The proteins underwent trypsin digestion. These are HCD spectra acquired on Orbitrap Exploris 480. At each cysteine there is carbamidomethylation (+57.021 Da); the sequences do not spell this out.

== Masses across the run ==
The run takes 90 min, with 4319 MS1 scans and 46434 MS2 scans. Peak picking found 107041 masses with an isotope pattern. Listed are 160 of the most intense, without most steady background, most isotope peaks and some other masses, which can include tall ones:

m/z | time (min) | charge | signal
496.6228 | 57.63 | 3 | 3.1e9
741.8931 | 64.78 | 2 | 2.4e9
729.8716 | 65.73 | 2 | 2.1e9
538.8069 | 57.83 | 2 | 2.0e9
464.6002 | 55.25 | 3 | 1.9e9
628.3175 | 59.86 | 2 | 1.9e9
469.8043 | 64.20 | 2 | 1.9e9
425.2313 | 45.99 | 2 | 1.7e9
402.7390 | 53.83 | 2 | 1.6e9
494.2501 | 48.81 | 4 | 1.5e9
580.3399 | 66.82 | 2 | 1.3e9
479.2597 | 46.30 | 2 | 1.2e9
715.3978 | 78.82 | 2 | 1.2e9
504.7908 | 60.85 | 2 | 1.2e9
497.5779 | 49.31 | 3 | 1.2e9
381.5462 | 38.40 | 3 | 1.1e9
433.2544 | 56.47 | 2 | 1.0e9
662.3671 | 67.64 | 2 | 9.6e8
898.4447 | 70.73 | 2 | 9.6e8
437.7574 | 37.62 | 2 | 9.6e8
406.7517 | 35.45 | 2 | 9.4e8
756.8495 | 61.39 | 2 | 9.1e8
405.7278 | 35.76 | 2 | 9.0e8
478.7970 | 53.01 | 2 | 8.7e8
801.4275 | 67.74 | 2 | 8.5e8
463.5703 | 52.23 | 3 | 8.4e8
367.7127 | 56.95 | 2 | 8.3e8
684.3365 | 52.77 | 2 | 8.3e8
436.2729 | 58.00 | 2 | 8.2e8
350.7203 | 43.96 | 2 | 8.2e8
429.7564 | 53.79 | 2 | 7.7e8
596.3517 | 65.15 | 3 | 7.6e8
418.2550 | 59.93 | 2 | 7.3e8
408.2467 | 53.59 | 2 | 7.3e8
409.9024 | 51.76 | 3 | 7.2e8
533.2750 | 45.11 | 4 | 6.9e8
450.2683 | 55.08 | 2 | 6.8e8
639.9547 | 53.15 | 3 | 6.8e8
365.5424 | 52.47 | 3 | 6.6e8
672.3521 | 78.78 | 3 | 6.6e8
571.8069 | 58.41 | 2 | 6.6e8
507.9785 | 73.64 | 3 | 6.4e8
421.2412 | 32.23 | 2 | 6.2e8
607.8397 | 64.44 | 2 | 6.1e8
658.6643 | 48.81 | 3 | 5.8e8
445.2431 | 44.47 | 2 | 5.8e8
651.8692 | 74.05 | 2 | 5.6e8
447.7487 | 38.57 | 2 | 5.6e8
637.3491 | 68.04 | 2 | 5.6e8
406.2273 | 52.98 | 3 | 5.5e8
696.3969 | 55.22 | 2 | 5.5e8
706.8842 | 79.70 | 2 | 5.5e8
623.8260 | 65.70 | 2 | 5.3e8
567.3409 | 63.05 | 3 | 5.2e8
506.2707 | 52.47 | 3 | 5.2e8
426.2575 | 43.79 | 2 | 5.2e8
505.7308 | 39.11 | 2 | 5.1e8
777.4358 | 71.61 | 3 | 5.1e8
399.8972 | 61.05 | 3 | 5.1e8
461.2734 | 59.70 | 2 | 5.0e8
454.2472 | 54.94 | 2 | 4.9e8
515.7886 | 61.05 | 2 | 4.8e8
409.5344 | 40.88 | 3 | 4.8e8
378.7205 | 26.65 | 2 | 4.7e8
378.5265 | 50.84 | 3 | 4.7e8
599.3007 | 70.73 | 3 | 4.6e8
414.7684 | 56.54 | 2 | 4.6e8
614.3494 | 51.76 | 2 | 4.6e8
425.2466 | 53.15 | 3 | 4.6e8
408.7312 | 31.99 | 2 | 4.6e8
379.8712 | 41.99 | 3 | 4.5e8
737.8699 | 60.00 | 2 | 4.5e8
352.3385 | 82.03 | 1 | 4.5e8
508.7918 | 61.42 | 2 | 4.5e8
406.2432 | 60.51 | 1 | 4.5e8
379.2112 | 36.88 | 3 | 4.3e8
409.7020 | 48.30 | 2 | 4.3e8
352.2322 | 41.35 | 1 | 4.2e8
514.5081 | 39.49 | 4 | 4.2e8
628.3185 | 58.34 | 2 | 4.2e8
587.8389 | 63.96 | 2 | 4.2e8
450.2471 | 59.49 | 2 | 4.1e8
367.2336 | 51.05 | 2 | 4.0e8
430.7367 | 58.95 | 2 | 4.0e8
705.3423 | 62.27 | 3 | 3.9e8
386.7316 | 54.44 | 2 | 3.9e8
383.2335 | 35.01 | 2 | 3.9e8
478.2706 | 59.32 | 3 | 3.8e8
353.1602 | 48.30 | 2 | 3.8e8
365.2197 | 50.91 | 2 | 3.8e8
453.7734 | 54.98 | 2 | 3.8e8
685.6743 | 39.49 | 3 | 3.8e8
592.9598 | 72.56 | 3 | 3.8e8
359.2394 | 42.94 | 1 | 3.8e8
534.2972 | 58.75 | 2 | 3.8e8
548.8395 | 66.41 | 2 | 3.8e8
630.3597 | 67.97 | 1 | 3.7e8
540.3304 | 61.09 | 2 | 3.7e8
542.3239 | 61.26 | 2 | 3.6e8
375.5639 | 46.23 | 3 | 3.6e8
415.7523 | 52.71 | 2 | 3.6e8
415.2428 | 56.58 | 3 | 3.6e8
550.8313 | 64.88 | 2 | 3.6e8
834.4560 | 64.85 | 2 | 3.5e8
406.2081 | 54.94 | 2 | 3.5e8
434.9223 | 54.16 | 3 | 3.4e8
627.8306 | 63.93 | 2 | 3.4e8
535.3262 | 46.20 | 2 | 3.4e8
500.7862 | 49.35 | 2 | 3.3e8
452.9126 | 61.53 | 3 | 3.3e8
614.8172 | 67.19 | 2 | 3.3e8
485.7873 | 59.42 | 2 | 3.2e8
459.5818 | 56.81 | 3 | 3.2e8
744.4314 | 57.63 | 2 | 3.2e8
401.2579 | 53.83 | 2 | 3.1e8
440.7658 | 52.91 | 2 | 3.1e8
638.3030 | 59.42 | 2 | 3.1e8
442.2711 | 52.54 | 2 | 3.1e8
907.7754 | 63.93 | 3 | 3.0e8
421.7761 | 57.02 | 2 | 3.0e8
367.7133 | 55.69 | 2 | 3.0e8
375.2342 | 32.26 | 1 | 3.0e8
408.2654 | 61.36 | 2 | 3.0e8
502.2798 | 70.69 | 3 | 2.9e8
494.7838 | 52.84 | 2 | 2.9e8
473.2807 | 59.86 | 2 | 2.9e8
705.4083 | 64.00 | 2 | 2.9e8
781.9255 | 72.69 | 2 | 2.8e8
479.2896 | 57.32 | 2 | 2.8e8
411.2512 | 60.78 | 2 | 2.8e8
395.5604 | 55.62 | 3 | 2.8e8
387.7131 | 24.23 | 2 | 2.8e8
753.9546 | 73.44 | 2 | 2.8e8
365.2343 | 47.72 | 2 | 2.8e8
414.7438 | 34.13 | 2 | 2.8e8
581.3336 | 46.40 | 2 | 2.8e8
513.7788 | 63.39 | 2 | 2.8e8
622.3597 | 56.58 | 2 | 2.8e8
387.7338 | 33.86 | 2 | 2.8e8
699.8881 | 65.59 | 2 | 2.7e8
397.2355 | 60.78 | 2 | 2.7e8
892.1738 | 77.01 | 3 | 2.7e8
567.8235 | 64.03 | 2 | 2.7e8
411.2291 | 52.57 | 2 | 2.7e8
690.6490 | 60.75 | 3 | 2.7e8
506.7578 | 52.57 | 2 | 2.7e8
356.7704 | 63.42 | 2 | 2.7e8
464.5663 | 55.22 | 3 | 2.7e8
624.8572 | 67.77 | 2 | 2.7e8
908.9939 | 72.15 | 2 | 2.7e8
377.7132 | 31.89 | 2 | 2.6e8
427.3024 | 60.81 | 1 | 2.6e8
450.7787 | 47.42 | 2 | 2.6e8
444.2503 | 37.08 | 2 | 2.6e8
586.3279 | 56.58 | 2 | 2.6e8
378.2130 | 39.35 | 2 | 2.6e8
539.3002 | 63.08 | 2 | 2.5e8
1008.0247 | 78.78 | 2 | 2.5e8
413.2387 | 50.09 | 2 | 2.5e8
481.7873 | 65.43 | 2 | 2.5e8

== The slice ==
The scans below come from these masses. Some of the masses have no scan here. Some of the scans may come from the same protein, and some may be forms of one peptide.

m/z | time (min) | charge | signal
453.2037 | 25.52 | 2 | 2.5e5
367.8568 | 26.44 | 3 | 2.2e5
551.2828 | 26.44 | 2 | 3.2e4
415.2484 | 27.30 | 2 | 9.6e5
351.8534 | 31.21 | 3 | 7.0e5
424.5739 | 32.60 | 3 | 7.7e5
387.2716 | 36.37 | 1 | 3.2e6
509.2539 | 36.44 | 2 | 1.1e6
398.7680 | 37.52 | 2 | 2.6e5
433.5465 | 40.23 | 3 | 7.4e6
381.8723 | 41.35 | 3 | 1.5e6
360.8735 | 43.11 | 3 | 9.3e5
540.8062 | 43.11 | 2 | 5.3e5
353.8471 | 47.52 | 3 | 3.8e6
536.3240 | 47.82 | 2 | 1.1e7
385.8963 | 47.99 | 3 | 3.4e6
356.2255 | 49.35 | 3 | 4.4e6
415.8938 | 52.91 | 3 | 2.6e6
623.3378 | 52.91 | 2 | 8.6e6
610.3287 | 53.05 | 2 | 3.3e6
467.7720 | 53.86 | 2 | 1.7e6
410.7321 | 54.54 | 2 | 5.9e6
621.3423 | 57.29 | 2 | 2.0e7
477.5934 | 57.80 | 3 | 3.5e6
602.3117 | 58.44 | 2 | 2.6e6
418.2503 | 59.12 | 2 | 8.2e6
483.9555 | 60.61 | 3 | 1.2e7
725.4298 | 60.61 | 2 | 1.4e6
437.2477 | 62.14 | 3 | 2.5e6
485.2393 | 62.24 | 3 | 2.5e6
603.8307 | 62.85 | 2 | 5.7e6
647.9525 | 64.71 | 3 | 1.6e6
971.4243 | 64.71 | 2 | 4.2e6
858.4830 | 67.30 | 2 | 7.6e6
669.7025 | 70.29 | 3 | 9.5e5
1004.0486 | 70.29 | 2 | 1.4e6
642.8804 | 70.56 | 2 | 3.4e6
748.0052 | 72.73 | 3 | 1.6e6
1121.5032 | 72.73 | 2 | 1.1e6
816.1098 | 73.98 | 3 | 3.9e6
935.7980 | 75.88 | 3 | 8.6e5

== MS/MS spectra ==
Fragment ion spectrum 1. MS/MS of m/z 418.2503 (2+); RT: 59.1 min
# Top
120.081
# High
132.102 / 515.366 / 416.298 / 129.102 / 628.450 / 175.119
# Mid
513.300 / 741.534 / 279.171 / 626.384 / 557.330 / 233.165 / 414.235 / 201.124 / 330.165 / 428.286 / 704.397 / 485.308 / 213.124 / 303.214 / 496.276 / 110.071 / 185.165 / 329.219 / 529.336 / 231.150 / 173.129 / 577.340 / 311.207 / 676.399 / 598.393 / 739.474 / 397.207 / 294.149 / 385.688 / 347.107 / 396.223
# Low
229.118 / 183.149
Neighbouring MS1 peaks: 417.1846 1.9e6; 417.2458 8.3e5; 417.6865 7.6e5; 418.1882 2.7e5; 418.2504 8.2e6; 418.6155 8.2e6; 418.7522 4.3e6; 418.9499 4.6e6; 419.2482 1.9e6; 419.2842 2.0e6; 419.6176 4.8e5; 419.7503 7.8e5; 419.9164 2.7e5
Peptide call: KVTVEFI, 95%
Fragment assignments: F immonium (120.08) | y1 (132.10) | y2 (279.17) | b5 (557.33) | TVE internal (330.17) | b4 (428.29) | b6 (704.40) | b3 (329.22) | a5 (529.34) | b3-H2O (311.21) | a6 (676.40)
Likely interfering peptide: KGDLVLLVLKR (3+), giving y1 (175.12) | y2 (303.21) | b4 (414.24) | y3 (416.30) | b5 (513.30) | y4 (515.37) | b6 (626.38) | y5 (628.45) | b7 (739.47) | y6 (741.53)

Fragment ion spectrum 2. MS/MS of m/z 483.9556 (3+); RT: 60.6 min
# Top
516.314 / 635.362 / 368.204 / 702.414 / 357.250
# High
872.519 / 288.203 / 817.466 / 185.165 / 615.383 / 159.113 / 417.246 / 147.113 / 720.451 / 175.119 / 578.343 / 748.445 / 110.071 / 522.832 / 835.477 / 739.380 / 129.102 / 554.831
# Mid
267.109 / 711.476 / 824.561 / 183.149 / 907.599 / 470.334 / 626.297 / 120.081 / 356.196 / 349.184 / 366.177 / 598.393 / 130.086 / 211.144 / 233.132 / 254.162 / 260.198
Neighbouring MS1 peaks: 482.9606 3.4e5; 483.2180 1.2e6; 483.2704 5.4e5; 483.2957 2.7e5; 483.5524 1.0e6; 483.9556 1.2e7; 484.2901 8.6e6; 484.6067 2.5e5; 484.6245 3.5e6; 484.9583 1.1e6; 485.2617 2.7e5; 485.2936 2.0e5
Peptide call: RPNPLGLSVVELR, 99%
Fragment assignments: y4 (516.31) | b6 (635.36) | b3 (368.20) | y6 (702.41) | y8 (872.52) | y2 (288.20) | b8-H2O (817.47) | y5 (615.38) | y3 (417.25) | a7 (720.45) | y1 (175.12) | b5 (578.34) | b7 (748.45) | b8 (835.48) | PL-CO internal (183.15) | PL internal (211.14) | b4++ (233.13) | b2 (254.16)
Likely interfering peptide: IVEHM[+15.9949]LLQLPLK (3+), giving y1 (147.11) | y2 (260.20) | y3 (357.25) | y4 (470.33) | y5 (598.39) | b5 (626.30) | y6 (711.48) | b6 (739.38) | y7 (824.56)

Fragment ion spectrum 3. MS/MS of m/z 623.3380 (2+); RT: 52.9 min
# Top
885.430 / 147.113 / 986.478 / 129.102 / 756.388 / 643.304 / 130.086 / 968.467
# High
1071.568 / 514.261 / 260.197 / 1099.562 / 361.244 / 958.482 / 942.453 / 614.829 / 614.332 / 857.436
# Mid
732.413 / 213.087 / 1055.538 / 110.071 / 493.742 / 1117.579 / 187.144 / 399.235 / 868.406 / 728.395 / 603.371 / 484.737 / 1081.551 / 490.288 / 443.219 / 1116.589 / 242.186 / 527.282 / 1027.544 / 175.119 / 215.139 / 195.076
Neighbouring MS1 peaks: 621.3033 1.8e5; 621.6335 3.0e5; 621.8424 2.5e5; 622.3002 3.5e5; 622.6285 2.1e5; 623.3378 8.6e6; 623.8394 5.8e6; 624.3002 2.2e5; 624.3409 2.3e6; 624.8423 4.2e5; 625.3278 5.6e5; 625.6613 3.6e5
Peptide call: RLEDELETLK, 99%
Fragment assignments: b7 (885.43) | y1 (147.11) | b8 (986.48) | y1-H2O (129.10) | b6 (756.39) | b5 (643.30) | y1-NH3 (130.09) | b8-H2O (968.47) | a9 (1071.57) | b4 (514.26) | y2 (260.20) | b9 (1099.56) | y3 (361.24) | a8 (958.48) | precursor-NH3++ (614.83) | precursor-H2O++ (614.33) | a7 (857.44) | y6 (732.41) | b8++ (493.74) | TL-CO internal (187.14) | b3 (399.24) | b7-NH3 (868.41) | a6 (728.40) | y5 (603.37) | b8-H2O++ (484.74) | b9-H2O (1081.55) | y4 (490.29) | b7++ (443.22) | y2-H2O (242.19) | TL internal (215.14)

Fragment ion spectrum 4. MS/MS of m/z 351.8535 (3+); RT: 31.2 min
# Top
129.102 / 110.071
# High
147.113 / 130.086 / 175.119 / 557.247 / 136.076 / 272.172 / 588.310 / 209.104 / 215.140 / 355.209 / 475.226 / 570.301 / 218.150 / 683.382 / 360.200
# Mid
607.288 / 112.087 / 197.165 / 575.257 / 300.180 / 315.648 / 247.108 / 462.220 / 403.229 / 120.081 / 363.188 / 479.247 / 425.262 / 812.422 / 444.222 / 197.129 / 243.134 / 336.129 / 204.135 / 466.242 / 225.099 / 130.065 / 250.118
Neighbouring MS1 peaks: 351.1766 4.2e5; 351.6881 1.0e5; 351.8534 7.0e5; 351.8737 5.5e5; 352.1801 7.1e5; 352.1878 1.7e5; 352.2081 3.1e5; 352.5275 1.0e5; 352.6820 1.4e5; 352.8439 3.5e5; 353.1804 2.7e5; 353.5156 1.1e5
Peptide call: LQSHIDQGR, 99%
Fragment assignments: H immonium (110.07) | y1 (175.12) | y5 (588.31) | y4 (475.23) | y5-H2O (570.30) | y3 (360.20) | R-NH3 immonium (112.09) | y8-NH3++ (462.22) | y6++ (363.19) | b4 (466.24)

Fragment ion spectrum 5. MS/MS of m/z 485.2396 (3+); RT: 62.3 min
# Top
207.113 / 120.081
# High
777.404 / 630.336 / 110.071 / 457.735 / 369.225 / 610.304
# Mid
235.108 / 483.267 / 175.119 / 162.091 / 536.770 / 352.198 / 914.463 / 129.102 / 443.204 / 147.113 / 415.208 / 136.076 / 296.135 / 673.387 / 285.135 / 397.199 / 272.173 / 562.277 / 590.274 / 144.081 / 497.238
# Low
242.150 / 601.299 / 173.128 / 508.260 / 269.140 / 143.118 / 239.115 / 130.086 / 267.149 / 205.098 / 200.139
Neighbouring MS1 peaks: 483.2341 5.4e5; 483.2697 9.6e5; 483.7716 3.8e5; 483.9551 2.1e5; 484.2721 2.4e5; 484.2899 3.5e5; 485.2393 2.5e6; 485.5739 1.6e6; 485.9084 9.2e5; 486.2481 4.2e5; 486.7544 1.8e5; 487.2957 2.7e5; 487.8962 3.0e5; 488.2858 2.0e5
Peptide call: SFFGTHFFNPPR, 99%
Fragment assignments: a2 (207.11) | F immonium (120.08) | y6 (777.40) | y5 (630.34) | H immonium (110.07) | y7++ (457.74) | y3 (369.23) | y10++ (610.30) | b2 (235.11) | y4 (483.27) | y1 (175.12) | y9++ (536.77) | y3-NH3 (352.20) | y7 (914.46) | FGTH internal (443.20) | GTH internal (296.14) | HF internal (285.14) | y2 (272.17) | y10-H2O++ (601.30) | y8++ (508.26) | TH internal (239.12) | FG internal (205.10)

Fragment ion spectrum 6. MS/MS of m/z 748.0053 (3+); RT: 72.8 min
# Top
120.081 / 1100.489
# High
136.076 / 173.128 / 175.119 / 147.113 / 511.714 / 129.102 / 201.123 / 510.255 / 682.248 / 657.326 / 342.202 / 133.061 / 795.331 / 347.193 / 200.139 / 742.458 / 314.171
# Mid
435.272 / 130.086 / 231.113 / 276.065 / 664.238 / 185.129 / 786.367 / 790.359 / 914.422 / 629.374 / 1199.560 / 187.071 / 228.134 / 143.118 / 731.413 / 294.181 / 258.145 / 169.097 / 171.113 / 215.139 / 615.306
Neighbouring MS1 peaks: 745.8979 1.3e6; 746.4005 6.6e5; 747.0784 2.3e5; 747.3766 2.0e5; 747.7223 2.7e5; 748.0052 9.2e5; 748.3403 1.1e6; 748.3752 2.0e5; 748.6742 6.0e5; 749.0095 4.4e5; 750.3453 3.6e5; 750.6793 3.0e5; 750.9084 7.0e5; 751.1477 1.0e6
Peptide call: DCGTTFIFTVGEQEFYAEK, 99%
Fragment assignments: F immonium (120.08) | y9 (1100.49) | Y immonium (136.08) | TV-CO internal (173.13) | y1 (147.11) | y1-H2O (129.10) | TV internal (201.12) | y4 (510.26) | b6 (682.25) | y5 (657.33) | b7 (795.33) | y3 (347.19) | y1-NH3 (130.09) | b2 (276.07) | b6-H2O (664.24) | y6 (786.37) | y7 (914.42) | GE internal (187.07) | y2-H2O (258.15)

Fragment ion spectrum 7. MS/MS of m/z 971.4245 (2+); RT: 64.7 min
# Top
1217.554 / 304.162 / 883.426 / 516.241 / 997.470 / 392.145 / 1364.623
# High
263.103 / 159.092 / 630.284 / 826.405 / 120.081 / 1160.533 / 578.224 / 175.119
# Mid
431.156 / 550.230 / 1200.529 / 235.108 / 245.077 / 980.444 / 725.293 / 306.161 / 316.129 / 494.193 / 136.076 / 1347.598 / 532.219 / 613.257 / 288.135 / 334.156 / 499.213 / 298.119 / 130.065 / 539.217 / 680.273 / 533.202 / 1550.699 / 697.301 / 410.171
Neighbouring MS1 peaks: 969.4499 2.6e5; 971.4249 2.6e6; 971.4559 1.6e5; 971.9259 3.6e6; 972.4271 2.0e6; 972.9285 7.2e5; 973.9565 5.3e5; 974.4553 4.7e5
Peptide call: FDEWFGYNGPVNPDER, 99%
Fragment assignments: y11 (1217.55) | y2 (304.16) | y8 (883.43) | y4 (516.24) | y9 (997.47) | b3 (392.15) | y12 (1364.62) | b2 (263.10) | W immonium (159.09) | y5 (630.28) | y7 (826.41) | F immonium (120.08) | y10 (1160.53) | b4 (578.22) | y1 (175.12) | DEW internal (431.16) | a4 (550.23) | y11-NH3 (1200.53) | a2 (235.11) | DE internal (245.08) | y9-NH3 (980.44) | b5 (725.29) | WF-CO internal (306.16) | EW internal (316.13) | Y immonium (136.08) | y12-NH3 (1347.60) | y5-NH3 (613.26) | EW-CO internal (288.14) | WF internal (334.16) | y4-NH3 (499.21) | EW-H2O internal (298.12) | y13 (1550.70) | a5 (697.30)

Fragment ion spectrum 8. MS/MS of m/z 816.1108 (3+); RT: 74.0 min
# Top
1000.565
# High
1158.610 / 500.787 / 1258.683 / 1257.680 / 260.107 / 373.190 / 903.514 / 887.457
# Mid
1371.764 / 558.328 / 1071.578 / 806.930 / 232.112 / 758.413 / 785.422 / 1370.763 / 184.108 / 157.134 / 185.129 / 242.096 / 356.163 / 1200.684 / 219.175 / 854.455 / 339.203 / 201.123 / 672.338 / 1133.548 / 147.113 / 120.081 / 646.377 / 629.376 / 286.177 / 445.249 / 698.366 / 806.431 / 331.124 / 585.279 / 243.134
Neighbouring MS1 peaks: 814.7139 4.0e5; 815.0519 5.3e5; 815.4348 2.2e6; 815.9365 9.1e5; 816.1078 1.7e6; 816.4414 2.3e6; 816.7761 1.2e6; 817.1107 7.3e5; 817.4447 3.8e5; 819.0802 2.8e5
Peptide call: ALTAMTTLSQDISIPSGLTELGVK, 90%
Fragment assignments: y10 (1000.57) | y10++ (500.79) | y9 (903.51) | b8-H2O (785.42) | a2 (157.13) | b2 (185.13) | y12 (1200.68) | b4-H2O (339.20) | LS internal (201.12) | b7-H2O (672.34) | b11 (1133.55) | y1 (147.11) | y6 (646.38) | b3 (286.18) | SQD internal (331.12) | EL internal (243.13)

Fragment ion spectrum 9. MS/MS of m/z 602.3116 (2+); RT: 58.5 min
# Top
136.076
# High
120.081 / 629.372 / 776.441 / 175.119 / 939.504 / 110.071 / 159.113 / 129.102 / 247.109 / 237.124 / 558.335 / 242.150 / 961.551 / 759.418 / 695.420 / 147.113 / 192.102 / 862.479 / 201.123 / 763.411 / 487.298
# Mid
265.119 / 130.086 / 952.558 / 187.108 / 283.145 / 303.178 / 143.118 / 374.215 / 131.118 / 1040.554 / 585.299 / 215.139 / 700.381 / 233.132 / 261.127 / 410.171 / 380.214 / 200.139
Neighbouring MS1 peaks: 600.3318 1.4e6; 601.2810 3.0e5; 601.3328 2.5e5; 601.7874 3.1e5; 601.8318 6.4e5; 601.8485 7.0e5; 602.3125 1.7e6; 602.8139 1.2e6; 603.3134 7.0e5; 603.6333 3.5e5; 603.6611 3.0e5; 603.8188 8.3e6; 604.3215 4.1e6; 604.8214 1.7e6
Peptide call: YTYFAAIAQR, 99%
Fragment assignments: Y immonium (136.08) | F immonium (120.08) | y6 (629.37) | y7 (776.44) | y1 (175.12) | y8 (939.50) | b2-H2O (247.11) | a2 (237.12) | y5 (558.34) | y7-NH3 (759.42) | y4 (487.30) | b2 (265.12) | y2 (303.18) | y3 (374.22) | y9 (1040.55) | b3-H2O (410.17) | y7-NH3++ (380.21)

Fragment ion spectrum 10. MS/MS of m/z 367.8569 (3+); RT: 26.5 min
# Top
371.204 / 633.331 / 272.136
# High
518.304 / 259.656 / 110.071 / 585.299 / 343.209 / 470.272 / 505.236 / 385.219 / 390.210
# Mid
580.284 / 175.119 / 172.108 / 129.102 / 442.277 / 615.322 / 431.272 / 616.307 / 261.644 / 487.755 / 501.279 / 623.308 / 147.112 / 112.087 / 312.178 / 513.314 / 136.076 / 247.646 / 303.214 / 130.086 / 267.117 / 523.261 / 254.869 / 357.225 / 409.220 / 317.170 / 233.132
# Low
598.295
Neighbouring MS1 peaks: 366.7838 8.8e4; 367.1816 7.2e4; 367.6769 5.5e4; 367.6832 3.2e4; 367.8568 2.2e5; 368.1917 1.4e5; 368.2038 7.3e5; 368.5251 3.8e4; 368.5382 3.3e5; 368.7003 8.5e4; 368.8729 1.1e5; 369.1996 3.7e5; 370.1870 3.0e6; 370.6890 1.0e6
Peptide call: RVEHGNYAR, 99%
Fragment assignments: H immonium (110.07) | b3 (385.22) | y5 (580.28) | y1 (175.12) | b4++ (261.64) | R-NH3 immonium (112.09) | Y immonium (136.08) | y4 (523.26) | a3 (357.23) | y3 (409.22)

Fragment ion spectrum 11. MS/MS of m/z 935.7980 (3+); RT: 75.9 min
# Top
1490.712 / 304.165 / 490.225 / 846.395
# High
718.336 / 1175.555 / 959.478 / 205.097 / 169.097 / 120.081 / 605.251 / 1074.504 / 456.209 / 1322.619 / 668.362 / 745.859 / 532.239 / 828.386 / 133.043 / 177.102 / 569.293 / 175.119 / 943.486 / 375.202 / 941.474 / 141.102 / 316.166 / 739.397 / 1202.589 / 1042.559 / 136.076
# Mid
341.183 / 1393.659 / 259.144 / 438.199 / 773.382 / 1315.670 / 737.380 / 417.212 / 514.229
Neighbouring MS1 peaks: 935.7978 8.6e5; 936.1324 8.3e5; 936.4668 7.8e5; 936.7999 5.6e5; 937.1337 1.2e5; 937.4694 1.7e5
Peptide call: GFVAPSGVDLVCIPAFTDIQIDGEER, 99%
Fragment assignments: y13 (1490.71) | b3 (304.17) | y4 (490.23) | y7 (846.40) | y6 (718.34) | y10 (1175.56) | y8 (959.48) | b2 (205.10) | AP internal (169.10) | F immonium (120.08) | y5 (605.25) | y9 (1074.50) | PSGVD internal (456.21) | y11 (1322.62) | y13++ (745.86) | PAFTD internal (532.24) | y7-H2O (828.39) | C(cam) immonium (133.04) | a2 (177.10) | PSGVDL internal (569.29) | y1 (175.12) | b10 (943.49) | b4 (375.20) | y8-H2O (941.47) | AP-CO internal (141.10) | PAF internal (316.17) | b12 (1202.59) | b11 (1042.56) | PSGV internal (341.18) | y12 (1393.66) | b13 (1315.67) | PAFT internal (417.21)

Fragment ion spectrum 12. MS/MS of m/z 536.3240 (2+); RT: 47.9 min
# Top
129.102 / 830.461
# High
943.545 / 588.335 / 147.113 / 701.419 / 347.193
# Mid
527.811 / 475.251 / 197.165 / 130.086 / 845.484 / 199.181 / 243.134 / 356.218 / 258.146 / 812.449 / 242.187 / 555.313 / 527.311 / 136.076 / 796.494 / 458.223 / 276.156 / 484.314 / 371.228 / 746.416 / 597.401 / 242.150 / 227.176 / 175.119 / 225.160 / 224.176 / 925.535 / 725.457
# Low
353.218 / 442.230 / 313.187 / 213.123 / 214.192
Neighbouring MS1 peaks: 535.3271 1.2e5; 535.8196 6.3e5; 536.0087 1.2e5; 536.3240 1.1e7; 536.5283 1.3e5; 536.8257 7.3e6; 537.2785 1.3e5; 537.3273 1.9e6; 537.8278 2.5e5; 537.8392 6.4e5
Peptide call: KLEILQAEK, 99%
Fragment assignments: y1-H2O (129.10) | y7 (830.46) | y8 (943.55) | y5 (588.34) | y1 (147.11) | y6 (701.42) | y3 (347.19) | precursor-NH3++ (527.81) | y4 (475.25) | y1-NH3 (130.09) | IL-CO internal (199.18) | LE internal (243.13) | LEI internal (356.22) | y2-H2O (258.15) | y7-H2O (812.45) | b2 (242.19) | b7 (796.49) | y4-NH3 (458.22) | y2 (276.16) | b4 (484.31) | b3 (371.23) | b5 (597.40) | LQ internal (242.15) | IL internal (227.18) | b2-NH3 (225.16) | b2-H2O (224.18) | b8 (925.54) | b6 (725.46) | b3-H2O (353.22) | LQAE internal (442.23) | LQA internal (313.19) | a2 (214.19)

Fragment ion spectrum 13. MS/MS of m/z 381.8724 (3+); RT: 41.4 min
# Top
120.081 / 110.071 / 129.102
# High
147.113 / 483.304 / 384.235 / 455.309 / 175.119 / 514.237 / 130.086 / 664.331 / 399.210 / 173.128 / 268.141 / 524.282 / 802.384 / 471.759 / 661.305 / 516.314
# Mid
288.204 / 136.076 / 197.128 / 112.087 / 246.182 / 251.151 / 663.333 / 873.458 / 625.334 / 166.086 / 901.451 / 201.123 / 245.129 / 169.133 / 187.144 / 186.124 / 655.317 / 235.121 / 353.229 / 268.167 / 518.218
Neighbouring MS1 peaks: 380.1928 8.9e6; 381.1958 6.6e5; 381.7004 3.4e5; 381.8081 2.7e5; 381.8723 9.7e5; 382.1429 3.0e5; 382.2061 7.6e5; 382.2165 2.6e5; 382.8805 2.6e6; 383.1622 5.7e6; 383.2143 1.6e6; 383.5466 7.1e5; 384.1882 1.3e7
Peptide call: RLGGVFDSHR, 99%
Fragment assignments: F immonium (120.08) | H immonium (110.07) | b5 (483.30) | b4 (384.24) | a5 (455.31) | y1 (175.12) | y4 (514.24) | y3 (399.21) | y5 (661.31) | R-NH3 immonium (112.09)

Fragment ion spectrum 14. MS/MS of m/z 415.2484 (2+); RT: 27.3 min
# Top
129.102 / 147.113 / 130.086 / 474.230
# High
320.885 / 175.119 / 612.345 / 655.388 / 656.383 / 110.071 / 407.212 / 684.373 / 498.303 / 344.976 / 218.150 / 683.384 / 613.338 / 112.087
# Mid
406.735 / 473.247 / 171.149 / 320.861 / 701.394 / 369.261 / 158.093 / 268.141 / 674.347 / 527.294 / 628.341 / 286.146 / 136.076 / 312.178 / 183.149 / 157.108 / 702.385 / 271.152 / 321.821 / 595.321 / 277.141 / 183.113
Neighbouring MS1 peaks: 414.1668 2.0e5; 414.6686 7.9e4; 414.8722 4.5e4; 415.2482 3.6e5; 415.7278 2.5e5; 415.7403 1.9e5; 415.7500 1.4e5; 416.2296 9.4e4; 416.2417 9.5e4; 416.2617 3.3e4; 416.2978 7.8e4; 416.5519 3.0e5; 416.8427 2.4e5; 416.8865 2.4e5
Peptide call: RIVENAK, 98%
Fragment assignments: y1-H2O (129.10) | y1 (147.11) | y1-NH3 (130.09) | b5 (612.35) | a6 (655.39) | b4 (498.30) | y2 (218.15) | b6 (683.38) | R-NH3 immonium (112.09) | precursor-NH3++ (406.74) | b3 (369.26) | b5-NH3 (595.32)

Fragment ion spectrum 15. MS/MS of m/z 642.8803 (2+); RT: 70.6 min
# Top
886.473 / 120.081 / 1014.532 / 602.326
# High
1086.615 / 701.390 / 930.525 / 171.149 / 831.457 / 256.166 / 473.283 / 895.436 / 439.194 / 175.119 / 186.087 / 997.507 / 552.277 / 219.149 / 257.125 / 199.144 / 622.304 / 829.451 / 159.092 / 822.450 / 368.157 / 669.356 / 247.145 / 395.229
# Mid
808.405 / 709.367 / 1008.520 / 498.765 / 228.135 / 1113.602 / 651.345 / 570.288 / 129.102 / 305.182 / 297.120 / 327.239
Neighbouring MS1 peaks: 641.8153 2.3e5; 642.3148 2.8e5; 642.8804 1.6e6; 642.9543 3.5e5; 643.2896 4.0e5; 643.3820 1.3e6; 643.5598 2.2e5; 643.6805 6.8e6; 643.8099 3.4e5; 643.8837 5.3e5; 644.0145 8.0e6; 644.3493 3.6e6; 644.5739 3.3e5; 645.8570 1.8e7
Peptide call: VVGVVSVEDLLR, 90%
Fragment assignments: y10 (1086.62) | y8 (930.53) | a2 (171.15) | y7 (831.46) | b3 (256.17) | y1 (175.12) | b2 (199.14)
Likely interfering peptide: EAGQALVFVQGQVENALR (3+), giving y4 (473.28) | b6 (570.29) | y5 (602.33) | b7 (669.36) | y6 (701.39) | y7 (829.45) | y8 (886.47) | y9 (1014.53) | y10 (1113.60)

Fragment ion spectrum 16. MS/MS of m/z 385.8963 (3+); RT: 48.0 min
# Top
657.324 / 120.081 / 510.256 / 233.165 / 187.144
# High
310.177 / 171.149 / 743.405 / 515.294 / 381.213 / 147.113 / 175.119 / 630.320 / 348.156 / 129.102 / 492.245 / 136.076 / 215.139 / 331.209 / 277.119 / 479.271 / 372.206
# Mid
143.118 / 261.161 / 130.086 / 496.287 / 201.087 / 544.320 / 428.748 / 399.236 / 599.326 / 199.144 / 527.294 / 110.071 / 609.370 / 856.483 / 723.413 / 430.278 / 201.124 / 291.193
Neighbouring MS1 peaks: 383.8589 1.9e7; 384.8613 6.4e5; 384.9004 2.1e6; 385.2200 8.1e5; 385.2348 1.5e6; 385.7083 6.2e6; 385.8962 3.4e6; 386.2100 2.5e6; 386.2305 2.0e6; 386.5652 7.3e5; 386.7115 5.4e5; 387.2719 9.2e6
Peptide call: VVTLLDKPDR, 99%
Fragment assignments: a2 (171.15) | y6 (743.41) | y4 (515.29) | y1 (175.12) | y5 (630.32) | y8++ (479.27) | y6++ (372.21) | y7++ (428.75) | b2 (199.14) | y7 (856.48)

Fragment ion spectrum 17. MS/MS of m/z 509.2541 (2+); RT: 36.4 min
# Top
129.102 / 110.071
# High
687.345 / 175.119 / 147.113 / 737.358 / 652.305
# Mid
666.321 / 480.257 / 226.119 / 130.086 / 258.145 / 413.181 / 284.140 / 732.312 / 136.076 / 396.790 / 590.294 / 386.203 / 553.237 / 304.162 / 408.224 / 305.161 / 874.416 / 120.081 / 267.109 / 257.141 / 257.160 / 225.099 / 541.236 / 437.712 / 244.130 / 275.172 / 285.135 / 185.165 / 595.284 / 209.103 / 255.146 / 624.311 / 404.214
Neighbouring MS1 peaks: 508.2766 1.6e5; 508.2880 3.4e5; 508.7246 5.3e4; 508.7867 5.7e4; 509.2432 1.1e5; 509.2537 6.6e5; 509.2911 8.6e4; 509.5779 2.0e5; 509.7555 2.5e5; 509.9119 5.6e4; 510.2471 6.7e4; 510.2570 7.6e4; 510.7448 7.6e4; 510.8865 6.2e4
Peptide call: SDKPWEQK, 99%
Fragment assignments: y1-H2O (129.10) | y5 (687.35) | y1 (147.11) | y1-NH3 (130.09) | y2-NH3 (258.15) | PWE internal (413.18) | y4 (590.29) | y3-H2O (386.20) | y6++ (408.22) | y2-H2O (257.16) | y2 (275.17) | y3 (404.21)
Likely interfering peptide: HEQSAVHAADAYAR (3+), giving y1 (175.12) | b2 (267.11) | y4 (480.26) | b5 (553.24) | y5 (595.28) | b6 (652.31) | y6 (666.32) | y7 (737.36) | y8 (874.42)

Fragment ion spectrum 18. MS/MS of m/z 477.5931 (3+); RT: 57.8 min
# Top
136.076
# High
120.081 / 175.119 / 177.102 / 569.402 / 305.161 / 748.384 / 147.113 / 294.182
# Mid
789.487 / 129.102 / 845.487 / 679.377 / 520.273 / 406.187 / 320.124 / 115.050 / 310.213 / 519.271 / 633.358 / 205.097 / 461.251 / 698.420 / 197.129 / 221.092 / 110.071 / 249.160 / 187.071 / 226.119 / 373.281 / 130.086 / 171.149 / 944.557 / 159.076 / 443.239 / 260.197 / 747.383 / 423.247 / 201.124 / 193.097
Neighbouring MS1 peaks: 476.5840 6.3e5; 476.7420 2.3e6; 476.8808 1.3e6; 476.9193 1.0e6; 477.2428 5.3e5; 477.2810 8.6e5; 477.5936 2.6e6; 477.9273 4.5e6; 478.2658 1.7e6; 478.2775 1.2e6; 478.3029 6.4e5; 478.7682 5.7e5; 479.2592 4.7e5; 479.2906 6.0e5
Peptide call: GGEGSVVFSHILTK, 90%
Fragment assignments: F immonium (120.08) | y1 (147.11) | y1-H2O (129.10) | y7 (845.49) | b2 (115.05) | y6 (698.42) | H immonium (110.07) | y1-NH3 (130.09) | y8 (944.56) | y7++ (423.25)
Likely interfering peptide: GFDLIACR (2+), giving y1 (175.12) | b2 (205.10) | b3 (320.12) | y3 (406.19) | y4 (519.27) | y6 (747.38)

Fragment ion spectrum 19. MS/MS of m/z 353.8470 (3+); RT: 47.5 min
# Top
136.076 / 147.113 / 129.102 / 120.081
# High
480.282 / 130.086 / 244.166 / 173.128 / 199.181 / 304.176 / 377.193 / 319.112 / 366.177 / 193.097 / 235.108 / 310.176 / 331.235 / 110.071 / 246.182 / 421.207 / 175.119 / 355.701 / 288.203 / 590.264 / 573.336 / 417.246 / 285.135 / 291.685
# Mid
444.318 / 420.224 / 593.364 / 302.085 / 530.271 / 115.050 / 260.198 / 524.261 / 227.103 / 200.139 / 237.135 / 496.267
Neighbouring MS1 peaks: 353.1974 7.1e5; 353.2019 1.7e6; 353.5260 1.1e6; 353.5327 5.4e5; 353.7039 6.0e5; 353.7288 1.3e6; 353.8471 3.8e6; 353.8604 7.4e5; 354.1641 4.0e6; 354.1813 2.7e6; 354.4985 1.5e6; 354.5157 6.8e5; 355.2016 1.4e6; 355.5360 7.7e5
Peptide call: GYRFPEYK, 99%
Fragment assignments: Y immonium (136.08) | y1 (147.11) | y1-H2O (129.10) | F immonium (120.08) | y1-NH3 (130.09) | b3 (377.19) | a2 (193.10) | y2 (310.18) | y3-H2O (421.21) | y6++ (420.22) | RFPE internal (530.27) | b4 (524.26) | a4 (496.27)

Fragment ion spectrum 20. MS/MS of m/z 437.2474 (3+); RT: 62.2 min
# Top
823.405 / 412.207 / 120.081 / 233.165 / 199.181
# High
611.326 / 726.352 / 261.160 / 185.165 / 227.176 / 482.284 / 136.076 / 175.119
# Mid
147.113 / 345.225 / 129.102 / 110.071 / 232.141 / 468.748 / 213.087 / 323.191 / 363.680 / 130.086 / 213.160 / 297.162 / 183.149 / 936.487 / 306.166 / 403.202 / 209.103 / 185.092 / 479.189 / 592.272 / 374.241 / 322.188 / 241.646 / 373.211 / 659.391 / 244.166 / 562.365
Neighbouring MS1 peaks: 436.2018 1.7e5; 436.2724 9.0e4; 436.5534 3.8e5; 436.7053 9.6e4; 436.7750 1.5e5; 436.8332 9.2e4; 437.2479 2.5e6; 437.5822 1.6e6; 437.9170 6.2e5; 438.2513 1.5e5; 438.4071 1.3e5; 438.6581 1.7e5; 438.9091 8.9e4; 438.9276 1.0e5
Peptide call: ILFLPDEHLGR, 99%
Fragment assignments: y7 (823.41) | y7++ (412.21) | F immonium (120.08) | LF-CO internal (233.17) | a2 (199.18) | y5 (611.33) | y6 (726.35) | LF internal (261.16) | b2 (227.18) | y4 (482.28) | y1 (175.12) | y3 (345.23) | H immonium (110.07) | y2 (232.14) | y8++ (468.75) | PD internal (213.09) | y6++ (363.68) | y5-H2O++ (297.16) | y8 (936.49) | y5++ (306.17) | y7-H2O++ (403.20) | PD-CO internal (185.09) | PDEH internal (479.19) | PDEHL internal (592.27) | b3 (374.24) | y4++ (241.65)

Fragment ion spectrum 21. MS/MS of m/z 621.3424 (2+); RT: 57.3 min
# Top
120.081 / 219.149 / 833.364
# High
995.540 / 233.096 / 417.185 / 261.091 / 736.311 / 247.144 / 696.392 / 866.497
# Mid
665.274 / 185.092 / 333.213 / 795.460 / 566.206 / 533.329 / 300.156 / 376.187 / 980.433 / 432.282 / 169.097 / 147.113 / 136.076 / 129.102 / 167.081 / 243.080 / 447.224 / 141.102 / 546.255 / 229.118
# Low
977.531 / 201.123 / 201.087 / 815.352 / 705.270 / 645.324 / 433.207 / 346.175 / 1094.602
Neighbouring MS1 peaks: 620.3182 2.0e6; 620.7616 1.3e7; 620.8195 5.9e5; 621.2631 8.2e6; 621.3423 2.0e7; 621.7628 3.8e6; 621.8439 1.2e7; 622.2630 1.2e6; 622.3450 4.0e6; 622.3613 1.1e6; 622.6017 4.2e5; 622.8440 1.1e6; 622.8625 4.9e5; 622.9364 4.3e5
Peptide call: FVEAVYTVSVK, 99%
Fragment assignments: F immonium (120.08) | a2 (219.15) | y9 (995.54) | b2 (247.14) | y6 (696.39) | y8 (866.50) | y3 (333.21) | y7 (795.46) | y5 (533.33) | VEA internal (300.16) | b3 (376.19) | y4 (432.28) | y1 (147.11) | Y immonium (136.08) | y1-H2O (129.10) | b4 (447.22) | VE internal (229.12) | y9-H2O (977.53) | TV internal (201.12) | EA internal (201.09) | y10 (1094.60)

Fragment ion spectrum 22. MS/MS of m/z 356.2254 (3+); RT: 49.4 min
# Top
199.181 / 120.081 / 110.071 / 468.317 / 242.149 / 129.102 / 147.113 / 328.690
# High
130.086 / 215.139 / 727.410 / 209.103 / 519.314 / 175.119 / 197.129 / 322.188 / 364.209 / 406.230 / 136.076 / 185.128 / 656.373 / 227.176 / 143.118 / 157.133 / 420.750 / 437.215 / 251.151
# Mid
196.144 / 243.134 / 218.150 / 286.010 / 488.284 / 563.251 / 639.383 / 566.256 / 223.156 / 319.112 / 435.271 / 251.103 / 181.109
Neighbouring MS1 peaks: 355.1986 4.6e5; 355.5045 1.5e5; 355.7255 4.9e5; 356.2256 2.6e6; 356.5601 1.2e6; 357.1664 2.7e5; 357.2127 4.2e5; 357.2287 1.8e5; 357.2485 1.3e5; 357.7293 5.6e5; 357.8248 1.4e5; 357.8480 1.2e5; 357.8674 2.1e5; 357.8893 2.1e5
Peptide call: LIIAHISTAK, 99%
Fragment assignments: a2 (199.18) | H immonium (110.07) | y1-H2O (129.10) | y1 (147.11) | y6++ (328.69) | y1-NH3 (130.09) | y7 (727.41) | AH internal (209.10) | y5 (519.31) | IAH internal (322.19) | y7++ (364.21) | y4 (406.23) | IA internal (185.13) | y6 (656.37) | b2 (227.18) | IA-CO internal (157.13) | y8++ (420.75) | HI internal (251.15) | y2 (218.15) | HI-CO internal (223.16) | IIAH internal (435.27) | AH-CO internal (181.11)

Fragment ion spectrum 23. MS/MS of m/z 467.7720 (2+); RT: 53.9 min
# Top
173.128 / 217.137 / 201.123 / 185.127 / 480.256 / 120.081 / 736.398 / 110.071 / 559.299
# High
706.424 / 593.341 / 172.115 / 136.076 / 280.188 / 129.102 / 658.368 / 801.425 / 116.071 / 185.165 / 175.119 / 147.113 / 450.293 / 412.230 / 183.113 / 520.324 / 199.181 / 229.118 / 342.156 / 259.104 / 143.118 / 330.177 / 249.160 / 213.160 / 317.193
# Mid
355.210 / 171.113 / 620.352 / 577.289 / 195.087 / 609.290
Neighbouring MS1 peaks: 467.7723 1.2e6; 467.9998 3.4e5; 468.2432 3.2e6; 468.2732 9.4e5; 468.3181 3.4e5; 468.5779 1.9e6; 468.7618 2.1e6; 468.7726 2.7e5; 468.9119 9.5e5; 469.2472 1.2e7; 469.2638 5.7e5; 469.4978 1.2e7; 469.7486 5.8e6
Peptide call: EVLLYAAR, 99%
Fragment assignments: a2 (201.12) | y4 (480.26) | y6 (706.42) | y5 (593.34) | Y immonium (136.08) | y1 (175.12) | b2 (229.12) | y3 (317.19)

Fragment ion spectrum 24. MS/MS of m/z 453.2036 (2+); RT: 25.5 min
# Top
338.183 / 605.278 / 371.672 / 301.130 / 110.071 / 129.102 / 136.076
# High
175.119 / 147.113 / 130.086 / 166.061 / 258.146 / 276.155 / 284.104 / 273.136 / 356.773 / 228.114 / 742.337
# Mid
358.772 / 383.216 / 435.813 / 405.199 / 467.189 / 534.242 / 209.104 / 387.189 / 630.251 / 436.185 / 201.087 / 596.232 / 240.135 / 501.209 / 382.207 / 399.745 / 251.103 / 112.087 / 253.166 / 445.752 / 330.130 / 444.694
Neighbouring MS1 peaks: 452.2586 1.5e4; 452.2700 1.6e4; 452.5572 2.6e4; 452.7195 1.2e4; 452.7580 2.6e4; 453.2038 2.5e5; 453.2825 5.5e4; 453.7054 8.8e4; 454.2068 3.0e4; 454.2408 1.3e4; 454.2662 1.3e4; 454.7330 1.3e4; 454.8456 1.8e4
Peptide call: YHAEEEK, 99%
Fragment assignments: y5 (605.28) | y6++ (371.67) | b2 (301.13) | H immonium (110.07) | y1-H2O (129.10) | Y immonium (136.08) | y1 (147.11) | y1-NH3 (130.09) | y2-H2O (258.15) | y2 (276.16) | a2 (273.14) | y6 (742.34) | y3 (405.20) | HAEE internal (467.19) | y4 (534.24) | HA internal (209.10) | y3-H2O (387.19) | b5 (630.25) | AE internal (201.09) | b4 (501.21) | AEE internal (330.13) | precursor-NH3++ (444.69)

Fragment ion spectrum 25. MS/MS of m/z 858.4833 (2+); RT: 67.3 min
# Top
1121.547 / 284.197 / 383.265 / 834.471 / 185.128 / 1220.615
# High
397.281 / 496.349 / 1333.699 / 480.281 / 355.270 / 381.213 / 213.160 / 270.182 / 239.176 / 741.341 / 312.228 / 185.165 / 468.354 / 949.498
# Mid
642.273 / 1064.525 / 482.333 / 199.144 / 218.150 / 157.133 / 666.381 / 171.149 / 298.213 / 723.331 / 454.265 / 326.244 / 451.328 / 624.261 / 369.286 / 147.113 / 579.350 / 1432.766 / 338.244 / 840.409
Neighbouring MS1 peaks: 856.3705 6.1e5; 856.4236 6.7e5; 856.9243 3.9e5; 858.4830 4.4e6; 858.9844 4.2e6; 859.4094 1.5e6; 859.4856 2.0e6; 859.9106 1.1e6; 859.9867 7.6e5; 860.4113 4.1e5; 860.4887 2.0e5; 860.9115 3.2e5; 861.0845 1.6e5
Peptide call: LAVVLVGDDPASVVYAK, 99%
Fragment assignments: y11 (1121.55) | b3 (284.20) | b4 (383.27) | y8 (834.47) | b2 (185.13) | y12 (1220.62) | b5 (496.35) | y13 (1333.70) | y4 (480.28) | a4 (355.27) | y3 (381.21) | VL internal (213.16) | AVV internal (270.18) | VVL internal (312.23) | VL-CO internal (185.17) | a5 (468.35) | y9 (949.50) | y10 (1064.53) | VV internal (199.14) | y2 (218.15) | a2 (157.13) | y6 (666.38) | VV-CO internal (171.15) | PASVV internal (454.27) | y1 (147.11) | y5 (579.35) | y14 (1432.77)

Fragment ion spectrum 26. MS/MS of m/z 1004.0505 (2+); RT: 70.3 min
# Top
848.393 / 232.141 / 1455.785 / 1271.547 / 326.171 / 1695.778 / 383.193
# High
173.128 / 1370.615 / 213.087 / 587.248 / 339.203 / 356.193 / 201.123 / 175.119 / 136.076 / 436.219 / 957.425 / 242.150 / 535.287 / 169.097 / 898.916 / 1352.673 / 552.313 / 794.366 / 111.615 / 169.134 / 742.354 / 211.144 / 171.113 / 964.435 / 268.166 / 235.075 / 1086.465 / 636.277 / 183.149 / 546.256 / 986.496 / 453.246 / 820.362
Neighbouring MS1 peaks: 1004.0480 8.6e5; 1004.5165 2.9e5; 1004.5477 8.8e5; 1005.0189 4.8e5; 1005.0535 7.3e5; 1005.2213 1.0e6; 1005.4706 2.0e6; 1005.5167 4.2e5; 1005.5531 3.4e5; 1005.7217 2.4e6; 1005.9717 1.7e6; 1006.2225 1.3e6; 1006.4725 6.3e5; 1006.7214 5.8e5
Peptide call: LGANPVPIQIPIGAEDQFK, 90%
Fragment assignments: y13 (1455.79) | PIQ internal (339.20) | b4 (356.19) | b5-NH3 (436.22) | b3 (242.15) | b6-NH3 (535.29) | b6 (552.31) | y7 (794.37) | b2 (171.11) | PIG internal (268.17) | y9-H2O (986.50) | b5 (453.25)

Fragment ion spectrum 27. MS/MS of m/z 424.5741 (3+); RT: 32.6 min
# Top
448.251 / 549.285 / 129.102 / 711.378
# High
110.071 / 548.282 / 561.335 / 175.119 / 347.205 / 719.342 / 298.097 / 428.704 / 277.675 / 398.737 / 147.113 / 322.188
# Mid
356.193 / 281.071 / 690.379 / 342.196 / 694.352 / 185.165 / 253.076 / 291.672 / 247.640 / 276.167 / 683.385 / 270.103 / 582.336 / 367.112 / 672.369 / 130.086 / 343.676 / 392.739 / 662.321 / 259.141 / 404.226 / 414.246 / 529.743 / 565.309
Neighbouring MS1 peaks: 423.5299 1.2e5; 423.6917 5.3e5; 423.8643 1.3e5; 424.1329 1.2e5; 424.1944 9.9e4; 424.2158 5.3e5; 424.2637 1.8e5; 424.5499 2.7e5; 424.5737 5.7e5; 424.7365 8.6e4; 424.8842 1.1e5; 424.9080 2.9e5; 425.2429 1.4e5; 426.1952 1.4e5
Peptide call: KREPAEITATR, 99%
Fragment assignments: y4 (448.25) | b6 (711.38) | y5 (561.34) | y1 (175.12) | y3 (347.21) | b6++ (356.19) | y6 (690.38) | b6-NH3 (694.35) | b5++ (291.67) | b4-NH3++ (247.64) | y2 (276.17) | a6 (683.39) | b5 (582.34) | y6-H2O (672.37) | y2-NH3 (259.14) | b7-NH3++ (404.23) | b3 (414.25) | b5-NH3 (565.31)

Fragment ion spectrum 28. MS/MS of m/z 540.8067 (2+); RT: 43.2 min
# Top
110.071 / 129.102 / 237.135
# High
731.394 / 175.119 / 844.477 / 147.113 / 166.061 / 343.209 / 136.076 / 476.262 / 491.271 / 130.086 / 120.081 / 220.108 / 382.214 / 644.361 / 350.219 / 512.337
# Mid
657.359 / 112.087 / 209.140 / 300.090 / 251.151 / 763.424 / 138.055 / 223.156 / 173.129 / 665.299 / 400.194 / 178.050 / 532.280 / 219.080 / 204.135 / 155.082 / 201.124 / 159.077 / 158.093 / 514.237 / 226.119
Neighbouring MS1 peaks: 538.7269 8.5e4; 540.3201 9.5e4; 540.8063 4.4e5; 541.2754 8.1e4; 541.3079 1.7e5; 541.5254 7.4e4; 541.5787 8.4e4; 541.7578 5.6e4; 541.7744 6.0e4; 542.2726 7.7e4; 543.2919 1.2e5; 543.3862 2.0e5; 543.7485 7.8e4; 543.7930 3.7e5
Peptide call: VHISPEGTIK, 99%
Fragment assignments: H immonium (110.07) | y1-H2O (129.10) | b2 (237.14) | y7 (731.39) | y8 (844.48) | y1 (147.11) | y9++ (491.27) | y1-NH3 (130.09) | y6 (644.36) | b3 (350.22) | a2 (209.14) | HI internal (251.15) | HI-CO internal (223.16) | IS-CO internal (173.13) | IS internal (201.12) | GT internal (159.08)

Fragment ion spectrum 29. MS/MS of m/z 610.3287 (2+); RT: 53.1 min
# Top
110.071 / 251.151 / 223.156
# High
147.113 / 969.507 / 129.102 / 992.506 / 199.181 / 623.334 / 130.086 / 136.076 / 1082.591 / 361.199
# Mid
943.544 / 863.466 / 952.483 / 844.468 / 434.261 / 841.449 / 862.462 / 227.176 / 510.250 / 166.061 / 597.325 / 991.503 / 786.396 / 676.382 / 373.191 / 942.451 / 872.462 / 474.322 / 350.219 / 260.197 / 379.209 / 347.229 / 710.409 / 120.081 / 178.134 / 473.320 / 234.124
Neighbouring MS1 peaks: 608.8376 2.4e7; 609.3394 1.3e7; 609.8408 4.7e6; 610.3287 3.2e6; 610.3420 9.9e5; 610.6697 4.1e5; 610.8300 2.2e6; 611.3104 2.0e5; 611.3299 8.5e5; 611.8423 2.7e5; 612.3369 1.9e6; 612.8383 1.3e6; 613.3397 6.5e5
Peptide call: HLQMLYSSIK, 99%
Fragment assignments: H immonium (110.07) | b2 (251.15) | a2 (223.16) | y1 (147.11) | y8 (969.51) | y1-H2O (129.10) | b5 (623.33) | y1-NH3 (130.09) | Y immonium (136.08) | y9 (1082.59) | b3-H2O (361.20) | y8-NH3 (952.48) | y4 (434.26) | y7 (841.45) | b4 (510.25) | y5 (597.33) | b6 (786.40) | LQM internal (373.19) | b8-H2O (942.45) | y2 (260.20) | b3 (379.21) | y3 (347.23) | y6 (710.41)

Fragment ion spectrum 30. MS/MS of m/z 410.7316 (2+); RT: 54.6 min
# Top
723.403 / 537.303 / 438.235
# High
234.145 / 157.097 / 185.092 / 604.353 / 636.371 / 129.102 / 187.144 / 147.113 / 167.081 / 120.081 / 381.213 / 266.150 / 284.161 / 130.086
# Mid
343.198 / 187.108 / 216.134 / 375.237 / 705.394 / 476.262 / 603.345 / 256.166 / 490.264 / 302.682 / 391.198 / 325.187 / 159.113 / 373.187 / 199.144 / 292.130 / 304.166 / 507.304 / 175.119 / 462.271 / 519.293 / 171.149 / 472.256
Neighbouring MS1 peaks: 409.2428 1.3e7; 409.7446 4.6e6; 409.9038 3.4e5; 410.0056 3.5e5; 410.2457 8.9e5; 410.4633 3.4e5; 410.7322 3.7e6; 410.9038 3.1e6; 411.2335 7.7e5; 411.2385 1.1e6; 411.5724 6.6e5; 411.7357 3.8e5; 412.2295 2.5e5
Peptide call: PSVVGFSK, 99%
Fragment assignments: y7 (723.40) | y5 (537.30) | y4 (438.24) | y2 (234.15) | a2 (157.10) | b2 (185.09) | y6 (636.37) | y1-H2O (129.10) | y1 (147.11) | b2-H2O (167.08) | F immonium (120.08) | y3 (381.21) | b3-H2O (266.15) | b3 (284.16) | y1-NH3 (130.09) | SVVG internal (343.20) | SV internal (187.11) | y2-H2O (216.13) | y7-H2O (705.39) | a3 (256.17) | VGFS internal (391.20) | SV-CO internal (159.11) | VV internal (199.14) | GFS internal (292.13) | VGF internal (304.17) | y5-H2O (519.29) | VV-CO internal (171.15)

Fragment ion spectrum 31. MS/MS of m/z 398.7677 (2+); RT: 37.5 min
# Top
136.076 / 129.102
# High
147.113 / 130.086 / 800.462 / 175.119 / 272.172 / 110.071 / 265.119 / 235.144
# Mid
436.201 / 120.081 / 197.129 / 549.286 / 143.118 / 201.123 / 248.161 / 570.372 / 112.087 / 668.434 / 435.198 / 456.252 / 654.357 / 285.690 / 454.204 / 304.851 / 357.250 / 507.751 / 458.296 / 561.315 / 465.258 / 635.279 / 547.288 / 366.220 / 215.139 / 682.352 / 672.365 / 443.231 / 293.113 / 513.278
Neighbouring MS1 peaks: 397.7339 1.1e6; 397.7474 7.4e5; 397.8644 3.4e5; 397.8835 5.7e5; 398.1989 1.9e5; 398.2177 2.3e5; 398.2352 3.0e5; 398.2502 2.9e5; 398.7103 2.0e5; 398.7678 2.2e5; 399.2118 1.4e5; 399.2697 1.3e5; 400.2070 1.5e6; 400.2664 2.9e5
Peptide call: KPLTPLK, 90%
Fragment assignments: y1-H2O (129.10) | y1 (147.11) | y1-NH3 (130.09) | y6 (668.43) | y3 (357.25) | y4 (458.30)

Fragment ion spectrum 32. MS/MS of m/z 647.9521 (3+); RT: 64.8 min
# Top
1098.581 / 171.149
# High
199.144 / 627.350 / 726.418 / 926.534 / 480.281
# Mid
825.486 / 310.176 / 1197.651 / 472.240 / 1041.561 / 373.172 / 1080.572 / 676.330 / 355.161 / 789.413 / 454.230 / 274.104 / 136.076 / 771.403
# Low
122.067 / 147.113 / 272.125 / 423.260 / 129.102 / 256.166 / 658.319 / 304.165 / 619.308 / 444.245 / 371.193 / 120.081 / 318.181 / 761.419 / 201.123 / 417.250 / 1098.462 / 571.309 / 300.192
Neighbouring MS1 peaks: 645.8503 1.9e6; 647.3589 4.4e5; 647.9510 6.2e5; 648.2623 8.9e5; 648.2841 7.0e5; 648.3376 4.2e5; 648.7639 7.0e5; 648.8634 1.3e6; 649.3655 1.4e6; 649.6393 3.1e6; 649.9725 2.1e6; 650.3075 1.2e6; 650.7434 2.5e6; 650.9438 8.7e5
Peptide call: FDEWFGYNGPVNPDER, 60%; or none of these, 40%
Fragment assignments: Y immonium (136.08) | y2 (304.17) | F immonium (120.08)

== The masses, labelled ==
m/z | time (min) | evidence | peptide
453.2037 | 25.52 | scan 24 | YHAEEEK
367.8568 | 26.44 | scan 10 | RVEHGNYAR
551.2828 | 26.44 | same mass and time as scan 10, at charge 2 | RVEHGNYAR
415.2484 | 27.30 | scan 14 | RIVENAK
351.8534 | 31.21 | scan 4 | LQSHIDQGR
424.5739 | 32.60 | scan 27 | KREPAEITATR
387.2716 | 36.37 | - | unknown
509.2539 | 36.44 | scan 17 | SDKPWEQK
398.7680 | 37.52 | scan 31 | KPLTPLK
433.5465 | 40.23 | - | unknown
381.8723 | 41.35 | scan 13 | RLGGVFDSHR
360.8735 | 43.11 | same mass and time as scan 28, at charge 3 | VHISPEGTIK
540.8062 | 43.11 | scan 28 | VHISPEGTIK
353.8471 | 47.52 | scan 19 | GYRFPEYK
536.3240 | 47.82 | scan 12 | KLEILQAEK
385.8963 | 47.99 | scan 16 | VVTLLDKPDR
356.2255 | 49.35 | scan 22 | LIIAHISTAK
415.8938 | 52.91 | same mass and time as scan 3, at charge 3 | RLEDELETLK
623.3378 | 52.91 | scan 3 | RLEDELETLK
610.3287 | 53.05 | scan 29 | HLQMLYSSIK
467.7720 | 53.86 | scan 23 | EVLLYAAR
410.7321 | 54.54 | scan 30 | PSVVGFSK
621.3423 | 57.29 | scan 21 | FVEAVYTVSVK
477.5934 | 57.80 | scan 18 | GGEGSVVFSHILTK
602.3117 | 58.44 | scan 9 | YTYFAAIAQR
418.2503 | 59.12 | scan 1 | KVTVEFI
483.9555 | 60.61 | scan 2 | RPNPLGLSVVELR
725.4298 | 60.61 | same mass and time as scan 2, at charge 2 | RPNPLGLSVVELR
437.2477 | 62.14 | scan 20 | ILFLPDEHLGR
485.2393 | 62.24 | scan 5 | SFFGTHFFNPPR
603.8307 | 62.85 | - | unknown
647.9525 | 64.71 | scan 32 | FDEWFGYNGPVNPDER (uncertain)
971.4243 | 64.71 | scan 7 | FDEWFGYNGPVNPDER
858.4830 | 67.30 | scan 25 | LAVVLVGDDPASVVYAK
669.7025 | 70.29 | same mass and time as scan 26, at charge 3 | LGANPVPIQIPIGAEDQFK
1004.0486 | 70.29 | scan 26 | LGANPVPIQIPIGAEDQFK
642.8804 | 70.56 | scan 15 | VVGVVSVEDLLR
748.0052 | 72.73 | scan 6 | DCGTTFIFTVGEQEFYAEK
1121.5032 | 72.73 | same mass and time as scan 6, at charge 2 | DCGTTFIFTVGEQEFYAEK
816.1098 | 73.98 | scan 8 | ALTAMTTLSQDISIPSGLTELGVK
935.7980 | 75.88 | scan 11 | GFVAPSGVDLVCIPAFTDIQIDGEER